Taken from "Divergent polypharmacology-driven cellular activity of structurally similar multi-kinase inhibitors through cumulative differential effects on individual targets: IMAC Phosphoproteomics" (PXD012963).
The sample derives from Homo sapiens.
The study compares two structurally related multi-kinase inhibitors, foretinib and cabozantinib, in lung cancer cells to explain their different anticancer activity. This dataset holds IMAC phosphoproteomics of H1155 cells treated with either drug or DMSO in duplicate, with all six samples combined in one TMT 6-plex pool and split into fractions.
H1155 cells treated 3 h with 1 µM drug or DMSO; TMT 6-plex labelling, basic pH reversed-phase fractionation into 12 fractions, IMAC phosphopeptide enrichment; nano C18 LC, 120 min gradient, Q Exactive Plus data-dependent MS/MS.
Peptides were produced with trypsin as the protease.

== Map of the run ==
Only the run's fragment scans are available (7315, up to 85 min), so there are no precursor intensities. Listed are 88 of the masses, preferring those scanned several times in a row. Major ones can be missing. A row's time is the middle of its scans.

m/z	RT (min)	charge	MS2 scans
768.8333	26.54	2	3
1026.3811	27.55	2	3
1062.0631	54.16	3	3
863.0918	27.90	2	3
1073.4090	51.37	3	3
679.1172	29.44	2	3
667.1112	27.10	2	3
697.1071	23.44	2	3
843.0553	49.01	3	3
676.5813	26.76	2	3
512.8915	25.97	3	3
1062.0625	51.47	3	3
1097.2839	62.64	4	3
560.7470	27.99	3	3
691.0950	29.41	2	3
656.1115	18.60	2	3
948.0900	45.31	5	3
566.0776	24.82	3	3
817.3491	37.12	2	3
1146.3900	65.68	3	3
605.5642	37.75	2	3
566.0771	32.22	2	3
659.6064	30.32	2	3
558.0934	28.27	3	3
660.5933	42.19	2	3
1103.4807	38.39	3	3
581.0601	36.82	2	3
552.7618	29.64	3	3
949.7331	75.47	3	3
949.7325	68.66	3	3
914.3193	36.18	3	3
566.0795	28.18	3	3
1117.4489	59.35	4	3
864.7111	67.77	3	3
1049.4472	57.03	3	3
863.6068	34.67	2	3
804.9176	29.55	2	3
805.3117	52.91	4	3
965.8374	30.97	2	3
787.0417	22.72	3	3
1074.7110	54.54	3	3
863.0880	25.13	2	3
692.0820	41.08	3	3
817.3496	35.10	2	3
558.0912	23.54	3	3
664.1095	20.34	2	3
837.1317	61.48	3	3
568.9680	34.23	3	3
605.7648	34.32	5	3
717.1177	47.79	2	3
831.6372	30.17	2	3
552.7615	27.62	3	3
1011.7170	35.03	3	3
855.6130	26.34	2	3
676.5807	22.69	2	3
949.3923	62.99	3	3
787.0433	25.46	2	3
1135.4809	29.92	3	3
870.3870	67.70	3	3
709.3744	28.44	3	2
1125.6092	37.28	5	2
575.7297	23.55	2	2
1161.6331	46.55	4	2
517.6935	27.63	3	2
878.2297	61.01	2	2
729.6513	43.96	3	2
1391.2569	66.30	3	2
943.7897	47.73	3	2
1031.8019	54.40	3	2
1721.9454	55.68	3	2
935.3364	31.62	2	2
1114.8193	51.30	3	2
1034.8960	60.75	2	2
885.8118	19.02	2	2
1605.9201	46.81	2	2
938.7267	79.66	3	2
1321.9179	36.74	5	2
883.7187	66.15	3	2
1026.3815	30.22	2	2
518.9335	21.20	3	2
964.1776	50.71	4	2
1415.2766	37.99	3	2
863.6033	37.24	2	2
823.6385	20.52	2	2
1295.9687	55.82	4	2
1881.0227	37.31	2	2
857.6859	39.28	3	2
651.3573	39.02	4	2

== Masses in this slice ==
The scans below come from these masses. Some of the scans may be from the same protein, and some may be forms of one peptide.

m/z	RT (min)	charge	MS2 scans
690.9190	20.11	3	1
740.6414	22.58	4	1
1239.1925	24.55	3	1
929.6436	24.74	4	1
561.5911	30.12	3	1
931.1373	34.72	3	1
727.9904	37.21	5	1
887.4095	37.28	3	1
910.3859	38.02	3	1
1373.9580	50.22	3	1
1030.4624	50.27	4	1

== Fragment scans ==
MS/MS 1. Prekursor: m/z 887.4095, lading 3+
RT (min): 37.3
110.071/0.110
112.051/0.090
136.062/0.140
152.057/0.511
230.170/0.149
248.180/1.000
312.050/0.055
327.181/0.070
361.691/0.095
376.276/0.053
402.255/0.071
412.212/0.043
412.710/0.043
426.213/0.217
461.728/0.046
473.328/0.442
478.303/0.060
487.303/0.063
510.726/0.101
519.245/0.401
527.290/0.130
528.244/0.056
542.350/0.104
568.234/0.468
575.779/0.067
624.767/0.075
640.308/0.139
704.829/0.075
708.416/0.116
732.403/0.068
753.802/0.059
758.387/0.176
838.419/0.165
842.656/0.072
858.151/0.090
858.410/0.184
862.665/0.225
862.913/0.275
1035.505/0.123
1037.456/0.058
Ion assignments:
y1 376.276
y2 473.328
b7 1037.456
tag ion 230.170
Likeliest peptide: (+229.16)-EELM(+15.99)SSDLEETAGS(+79.97)TS(+79.97)IPK(+229.16) isolated at M+2 (very low, 20%) / (+229.16)-EELM(+15.99)SSDLEETAGS(+79.97)T(+79.97)SIPK(+229.16) isolated at M+2 (very low, 10%) / (+229.16)-EELM(+15.99)SSDLEETAGST(+79.97)S(+79.97)IPK(+229.16) isolated at M+2 (very low, 5%) / (+229.16)-EELM(+15.99)SSDLEET(+79.97)AGSTS(+79.97)IPK(+229.16) isolated at M+2 (very low, 5%)
Protein: Nucleolar protein 56 (NOP56, O00567), if the peptide is right

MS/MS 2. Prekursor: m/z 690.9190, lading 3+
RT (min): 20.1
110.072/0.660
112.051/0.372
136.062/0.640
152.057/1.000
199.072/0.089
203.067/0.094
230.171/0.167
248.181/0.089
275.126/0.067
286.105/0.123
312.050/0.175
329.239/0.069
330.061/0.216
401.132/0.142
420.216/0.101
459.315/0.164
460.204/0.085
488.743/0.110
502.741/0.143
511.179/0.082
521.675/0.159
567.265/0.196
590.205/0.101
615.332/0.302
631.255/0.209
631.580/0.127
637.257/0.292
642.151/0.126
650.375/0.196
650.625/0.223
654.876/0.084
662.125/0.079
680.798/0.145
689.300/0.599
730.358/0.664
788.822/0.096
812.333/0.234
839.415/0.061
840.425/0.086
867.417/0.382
Ion assignments:
b1 329.239
b4 615.332
b5 730.358
b6 867.417
b7++ 502.741
b8++ 567.265
b10++ 689.300
b12++ 812.333
y2-H3PO4 203.067
HEED internal 511.179
immonium H 110.072
tag ion 230.171
Likeliest peptide: (+229.16)-VNGDDHHEEDMDM(+15.99)S(+79.97)D (high, 85%) / (+229.16)-VNGDDHHEEDM(+15.99)DMS(+79.97)D (very low, 5%)
Protein: Serine/arginine-rich splicing factor 11 (SRSF11, Q05519)

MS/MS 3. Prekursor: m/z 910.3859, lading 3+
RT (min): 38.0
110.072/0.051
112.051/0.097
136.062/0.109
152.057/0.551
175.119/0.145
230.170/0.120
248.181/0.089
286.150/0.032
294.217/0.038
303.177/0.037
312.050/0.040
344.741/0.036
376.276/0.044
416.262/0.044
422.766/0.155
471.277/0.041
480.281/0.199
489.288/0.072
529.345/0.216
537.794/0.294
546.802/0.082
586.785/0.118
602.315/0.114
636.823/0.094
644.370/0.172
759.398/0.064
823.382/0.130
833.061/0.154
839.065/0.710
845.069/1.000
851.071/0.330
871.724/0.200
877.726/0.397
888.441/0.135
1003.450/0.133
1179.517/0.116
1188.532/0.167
Ion assignments:
y1 175.119
y2 303.177
y3 416.262
y4 529.345
y5 644.370
y6 759.398
y7 888.441
b1++ 294.217
b2++ 344.741
b6++ 586.785
y2-NH3 286.150
b4-H3PO4++ 422.766
b5-H3PO4++ 480.281
b6-H3PO4++ 537.794
b7-H3PO4++ 602.315
parent-H3PO4+++ 877.726
tag ion 230.170
Likeliest peptide: (+229.16)-K(+229.16)TSS(+79.97)DDES(+79.97)EEDEDDLLQR (moderate, 65%) / (+229.16)-K(+229.16)TS(+79.97)SDDES(+79.97)EEDEDDLLQR (very low, 30%)
Protein: U3 small nucleolar RNA-associated protein 18 homolog (UTP18, Q9Y5J1)

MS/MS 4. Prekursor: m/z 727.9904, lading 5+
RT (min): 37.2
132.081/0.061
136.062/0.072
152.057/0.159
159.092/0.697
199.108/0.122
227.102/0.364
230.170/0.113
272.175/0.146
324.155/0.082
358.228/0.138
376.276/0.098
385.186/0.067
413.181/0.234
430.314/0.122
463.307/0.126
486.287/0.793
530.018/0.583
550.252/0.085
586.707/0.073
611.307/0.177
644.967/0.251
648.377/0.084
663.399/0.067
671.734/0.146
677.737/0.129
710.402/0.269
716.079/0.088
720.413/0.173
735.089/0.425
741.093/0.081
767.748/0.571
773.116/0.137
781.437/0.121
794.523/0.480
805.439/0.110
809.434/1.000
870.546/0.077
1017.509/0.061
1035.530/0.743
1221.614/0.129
Ion assignments:
y1 376.276
y5++ 644.967
y5+++ 430.314
y8++ 794.523
y8+++ 530.018
y11+++ 648.377
y13+++ 710.402
y15+++ 767.748
y16+++ 805.439
b1 358.228
b2 486.287
b5 809.434
b7 1035.530
b8 1221.614
a5 781.437
PE-CO internal 199.108
PE internal 227.102
PPE internal 324.155
PEW internal 413.181
PPEPE internal 550.252
immonium W 159.092
tag ion 230.170
Likeliest peptide: (+229.16)-QQPPEPEWIGDGESTS(+79.97)PSDK(+229.16)VVK(+229.16)K(+229.16) isolated at M+1 (low, 60%) / (+229.16)-QQPPEPEWIGDGES(+79.97)TSPSDK(+229.16)VVK(+229.16)K(+229.16) isolated at M+1 (very low, 20%) / (+229.16)-QQPPEPEWIGDGEST(+79.97)SPSDK(+229.16)VVK(+229.16)K(+229.16) isolated at M+1 (very low, 5%)
Protein: ATP-binding cassette sub-family F member 1 (ABCF1, Q8NE71)

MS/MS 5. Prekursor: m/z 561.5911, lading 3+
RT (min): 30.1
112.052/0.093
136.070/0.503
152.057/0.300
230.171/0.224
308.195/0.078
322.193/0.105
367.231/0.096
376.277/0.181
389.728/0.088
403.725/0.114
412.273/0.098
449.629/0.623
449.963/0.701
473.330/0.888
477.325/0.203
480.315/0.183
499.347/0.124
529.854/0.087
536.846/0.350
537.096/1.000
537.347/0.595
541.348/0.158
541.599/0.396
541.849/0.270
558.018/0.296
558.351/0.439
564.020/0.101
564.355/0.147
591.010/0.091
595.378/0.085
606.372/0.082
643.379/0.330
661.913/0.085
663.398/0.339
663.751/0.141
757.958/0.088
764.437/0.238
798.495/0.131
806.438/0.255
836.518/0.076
Ion assignments:
y1 376.277
y2 477.325
y3 606.372
b1 367.231
b2 480.315
tag ion 230.171
Likeliest peptide: (+229.16)-HLY(+79.97)DT(+79.97)GETK(+229.16) isolated at M+1 (moderate, 70%)
Protein: [F-actin]-monooxygenase MICAL3 (MICAL3, Q7RTP6), if the peptide is right

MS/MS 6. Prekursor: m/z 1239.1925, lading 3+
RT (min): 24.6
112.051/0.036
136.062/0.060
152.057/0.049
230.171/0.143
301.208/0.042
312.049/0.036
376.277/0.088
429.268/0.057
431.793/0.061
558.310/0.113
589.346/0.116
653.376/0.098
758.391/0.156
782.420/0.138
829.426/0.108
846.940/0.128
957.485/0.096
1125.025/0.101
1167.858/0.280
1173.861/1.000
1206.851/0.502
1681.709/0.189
Ion assignments:
y1 376.277
y3++ 431.793
y6++ 589.346
y7++ 653.376
y9++ 782.420
y10++ 846.940
b1 301.208
b2 429.268
b3 558.310
b5 758.391
b6 829.426
b7 957.485
tag ion 230.171
Likeliest peptide: (+229.16)-AQEAEAQS(+79.97)EDDDEDT(+79.97)EEEQGEEK(+229.16)EK(+229.16) (very high, 99%)
Protein: Nucleolar MIF4G domain-containing protein 1 (NOM1, Q5C9Z4)

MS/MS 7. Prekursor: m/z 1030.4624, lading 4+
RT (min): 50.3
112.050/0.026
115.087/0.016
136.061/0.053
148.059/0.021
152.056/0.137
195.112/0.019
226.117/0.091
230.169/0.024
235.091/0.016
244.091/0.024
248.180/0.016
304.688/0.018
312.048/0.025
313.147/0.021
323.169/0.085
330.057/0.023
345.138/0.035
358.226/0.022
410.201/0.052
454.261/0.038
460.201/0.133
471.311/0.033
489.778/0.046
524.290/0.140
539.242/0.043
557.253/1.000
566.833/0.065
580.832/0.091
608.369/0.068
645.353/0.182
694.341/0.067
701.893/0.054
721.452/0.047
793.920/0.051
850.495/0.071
Ion assignments:
y1 148.059
y2 235.091
y4 460.201
y5 557.253
b1 358.226
b2 471.311
b3 608.369
b3++ 304.688
b4 721.452
b5 850.495
b6++ 454.261
b7++ 489.778
b10++ 694.341
y3-H2O 345.138
y5-H2O 539.242
b8-H3PO4++ 524.290
b9-H3PO4++ 580.832
b10-H3PO4++ 645.353
b11-H3PO4++ 701.893
PP internal 195.112
QP internal 226.117
PQS internal 313.147
QPP internal 323.169
PPQS internal 410.201
tag ion 230.169
Likeliest peptide: (+229.16)-QLHLEGAS(+79.97)LELS(+79.97)DDDTESK(+229.16)TSDVN(+0.98)ETQPPQSE (low, 45%) / (+229.16)-QLHLEGAS(+79.97)LELSDDDTESK(+229.16)TS(+79.97)DVNETQPPQSE isolated at M+1 (very low, 10%) / (+229.16)-QLHLEGAS(+79.97)LELS(+79.97)DDDTESK(+229.16)TSDVNETQ(+0.98)PPQSE (very low, 10%) / (+229.16)-QLHLEGAS(+79.97)LELSDDDTES(+79.97)K(+229.16)TSDVNETQPPQSE isolated at M+1 (very low, 10%)
Protein: Myosin-10 (MYH10, P35580), if the peptide is right

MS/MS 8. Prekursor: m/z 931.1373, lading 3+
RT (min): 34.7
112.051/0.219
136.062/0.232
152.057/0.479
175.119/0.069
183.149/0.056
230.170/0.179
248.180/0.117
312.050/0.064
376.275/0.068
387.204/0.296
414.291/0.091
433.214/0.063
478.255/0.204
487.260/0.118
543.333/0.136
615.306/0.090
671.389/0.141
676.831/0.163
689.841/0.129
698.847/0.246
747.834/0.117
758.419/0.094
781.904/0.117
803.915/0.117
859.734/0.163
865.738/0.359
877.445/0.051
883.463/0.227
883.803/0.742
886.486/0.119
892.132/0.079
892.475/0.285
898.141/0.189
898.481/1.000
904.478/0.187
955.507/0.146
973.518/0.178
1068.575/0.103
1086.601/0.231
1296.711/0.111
Ion assignments:
y1 175.119
y4 433.214
y7++ 387.204
y14++ 747.834
b2 414.291
b3 543.333
b4 671.389
b5 758.419
b6 886.486
b7 973.518
b8 1086.601
b10 1296.711
y14-H3PO4++ 698.847
y16-H3PO4++ 803.915
b7-H2O 955.507
b8-H2O 1068.575
parent-H3PO4+++ 898.141
tag ion 230.170
parent-H3PO4+++ iso1 898.481
Likeliest peptide: (+229.16)-ALEQSQSLPLPAPTSTS(+79.97)PSRGNSR isolated at M+1 (moderate, 65%) / (+229.16)-ALEQSQSLPLPAPTS(+79.97)TSPSRGNSR isolated at M+1 (very low, 15%) / (+229.16)-ALEQSQSLPLPAPTST(+79.97)SPSRGNSR isolated at M+1 (very low, 5%)
Protein: Guanine nucleotide exchange factor DBS (MCF2L, O15068)

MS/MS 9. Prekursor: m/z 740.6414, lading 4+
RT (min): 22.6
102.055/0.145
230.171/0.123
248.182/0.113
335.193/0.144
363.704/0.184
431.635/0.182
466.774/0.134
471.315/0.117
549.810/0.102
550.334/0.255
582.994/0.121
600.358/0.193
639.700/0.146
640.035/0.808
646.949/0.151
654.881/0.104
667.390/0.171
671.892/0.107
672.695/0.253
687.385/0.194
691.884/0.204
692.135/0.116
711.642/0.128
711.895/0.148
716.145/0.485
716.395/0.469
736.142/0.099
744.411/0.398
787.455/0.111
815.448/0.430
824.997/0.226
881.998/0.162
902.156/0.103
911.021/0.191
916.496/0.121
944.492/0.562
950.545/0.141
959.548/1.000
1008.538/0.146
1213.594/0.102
Ion assignments:
y5++ 646.949
y5+++ 431.635
y9+++ 582.994
y12++ 1008.538
y12+++ 672.695
b3 471.315
b4 600.358
b5 687.385
b6 744.411
b7 815.448
b8 944.492
b11 1213.594
y9-H3PO4++ 824.997
y11-H3PO4++ 911.021
y12-H3PO4++ 959.548
a7 787.455
a8 916.496
parent-H3PO4++++ 716.145
parent-H2O++++ 736.142
immonium E 102.055
tag ion 230.171
parent-H3PO4++++ iso1 716.395
Likeliest peptide: (+229.16)-AGLESGAEPGDGDS(+79.97)DTTK(+229.16)K(+229.16)K(+229.16) (high, 85%)
Protein: H/ACA ribonucleoprotein complex subunit DKC1 (DKC1, O60832)

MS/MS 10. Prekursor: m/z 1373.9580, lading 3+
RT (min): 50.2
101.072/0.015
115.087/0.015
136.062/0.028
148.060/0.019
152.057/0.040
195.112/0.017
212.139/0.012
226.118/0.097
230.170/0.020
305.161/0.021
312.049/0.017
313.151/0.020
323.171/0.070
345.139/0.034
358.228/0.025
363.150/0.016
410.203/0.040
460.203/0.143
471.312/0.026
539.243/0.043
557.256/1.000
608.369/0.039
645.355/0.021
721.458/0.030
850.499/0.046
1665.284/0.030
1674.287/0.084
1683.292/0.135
Ion assignments:
y1 148.060
y3 363.150
y4 460.203
y5 557.256
b1 358.228
b2 471.312
b3 608.369
b4 721.458
b5 850.499
y3-H2O 345.139
y5-H2O 539.243
b10-H3PO4++ 645.355
PP internal 195.112
QP internal 226.118
PQS internal 313.151
QPP internal 323.171
PPQS internal 410.203
immonium Q 101.072
tag ion 230.170
Likeliest peptide: (+229.16)-QLHLEGAS(+79.97)LELSDDDTESK(+229.16)TS(+79.97)DVNETQPPQSE isolated at M+2 (very low, 20%) / (+229.16)-QLHLEGAS(+79.97)LELSDDDTES(+79.97)K(+229.16)TSDVNETQPPQSE isolated at M+2 (very low, 20%) / (+229.16)-QLHLEGAS(+79.97)LELS(+79.97)DDDTESK(+229.16)TSDVNETQPPQSE isolated at M+2 (very low, 15%) / (+229.16)-QLHLEGAS(+79.97)LELSDDDT(+79.97)ESK(+229.16)TSDVNETQPPQSE isolated at M+2 (very low, 5%)
Protein: Myosin-10 (MYH10, P35580), if the peptide is right

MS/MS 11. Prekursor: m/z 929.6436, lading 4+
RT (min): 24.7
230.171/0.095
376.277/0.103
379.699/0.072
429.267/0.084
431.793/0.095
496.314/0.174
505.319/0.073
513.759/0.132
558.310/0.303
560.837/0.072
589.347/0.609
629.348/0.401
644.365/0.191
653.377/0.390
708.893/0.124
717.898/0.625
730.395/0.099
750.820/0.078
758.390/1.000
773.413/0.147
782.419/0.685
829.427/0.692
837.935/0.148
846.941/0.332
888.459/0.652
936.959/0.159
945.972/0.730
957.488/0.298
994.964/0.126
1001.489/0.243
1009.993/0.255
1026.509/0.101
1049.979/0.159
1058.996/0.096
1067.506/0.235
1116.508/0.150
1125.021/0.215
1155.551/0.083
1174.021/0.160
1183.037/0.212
Same neutral mass as scan 6, in a different charge state and at about the same time. Shared peaks include scan 6's b6, b7, y1, y3++, y6++, y7++, y9++ and y10++.
Ion assignments:
y1 376.277
y2 505.319
y3++ 431.793
y4++ 496.314
y5++ 560.837
y6++ 589.347
y7++ 653.377
y8++ 717.898
y9++ 782.419
y10++ 846.941
y12++ 994.964
b2 429.267
b3 558.310
b4 629.348
b5 758.390
b6 829.427
b7 957.488
y7-H2O++ 644.365
y8-H2O++ 708.893
y9-H2O++ 773.413
y10-H2O++ 837.935
y11-H3PO4++ 888.459
y12-H3PO4++ 945.972
y16-H3PO4++ 1183.037
b8-H3PO4 1026.509
b9-H3PO4 1155.551
a5 730.395
tag ion 230.171
Likeliest peptide: (+229.16)-AQEAEAQS(+79.97)EDDDEDT(+79.97)EEEQGEEK(+229.16)EK(+229.16) (very high, 99%)
Protein: Nucleolar MIF4G domain-containing protein 1 (NOM1, Q5C9Z4)

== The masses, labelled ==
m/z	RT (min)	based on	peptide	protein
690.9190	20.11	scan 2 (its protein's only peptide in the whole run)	(+229.16)-VNGDDHHEEDMDM(+15.99)S(+79.97)D (site uncertain)	SRSF11 (rests on one peptide)
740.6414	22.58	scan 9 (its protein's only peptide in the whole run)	(+229.16)-AGLESGAEPGDGDS(+79.97)DTTK(+229.16)K(+229.16)K(+229.16)	DKC1 (rests on one peptide)
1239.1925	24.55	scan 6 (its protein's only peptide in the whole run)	(+229.16)-AQEAEAQS(+79.97)EDDDEDT(+79.97)EEEQGEEK(+229.16)EK(+229.16)	NOM1 (rests on one peptide)
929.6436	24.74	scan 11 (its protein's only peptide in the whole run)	(+229.16)-AQEAEAQS(+79.97)EDDDEDT(+79.97)EEEQGEEK(+229.16)EK(+229.16)	NOM1 (rests on one peptide)
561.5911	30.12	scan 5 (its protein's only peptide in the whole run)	(+229.16)-HLY(+79.97)DT(+79.97)GETK(+229.16) isolated at M+1 (uncertain)	MICAL3, if the peptide is right (rests on one peptide)
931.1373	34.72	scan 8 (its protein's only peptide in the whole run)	(+229.16)-ALEQSQSLPLPAPTSTS(+79.97)PSRGNSR isolated at M+1 (site uncertain)	MCF2L (rests on one peptide)
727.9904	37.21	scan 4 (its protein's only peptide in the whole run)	(+229.16)-QQPPEPEWIGDGESTS(+79.97)PSDK(+229.16)VVK(+229.16)K(+229.16) isolated at M+1 (site uncertain)	ABCF1 (rests on one peptide)
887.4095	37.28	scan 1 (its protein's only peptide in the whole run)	(+229.16)-EELM(+15.99)SSDLEETAGS(+79.97)TS(+79.97)IPK(+229.16) isolated at M+2 (only a guess)	NOP56, if the peptide is right (rests on one peptide)
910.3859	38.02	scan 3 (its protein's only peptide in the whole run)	(+229.16)-K(+229.16)TSS(+79.97)DDES(+79.97)EEDEDDLLQR (site uncertain)	UTP18 (rests on one peptide)
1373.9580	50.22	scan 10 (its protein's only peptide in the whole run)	(+229.16)-QLHLEGAS(+79.97)LELSDDDTESK(+229.16)TS(+79.97)DVNETQPPQSE isolated at M+2 (only a guess)	MYH10, if the peptide is right (rests on one peptide)
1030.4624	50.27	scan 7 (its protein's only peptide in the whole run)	(+229.16)-QLHLEGAS(+79.97)LELS(+79.97)DDDTESK(+229.16)TSDVN(+0.98)ETQPPQSE (only a guess)	MYH10, if the peptide is right (rests on one peptide)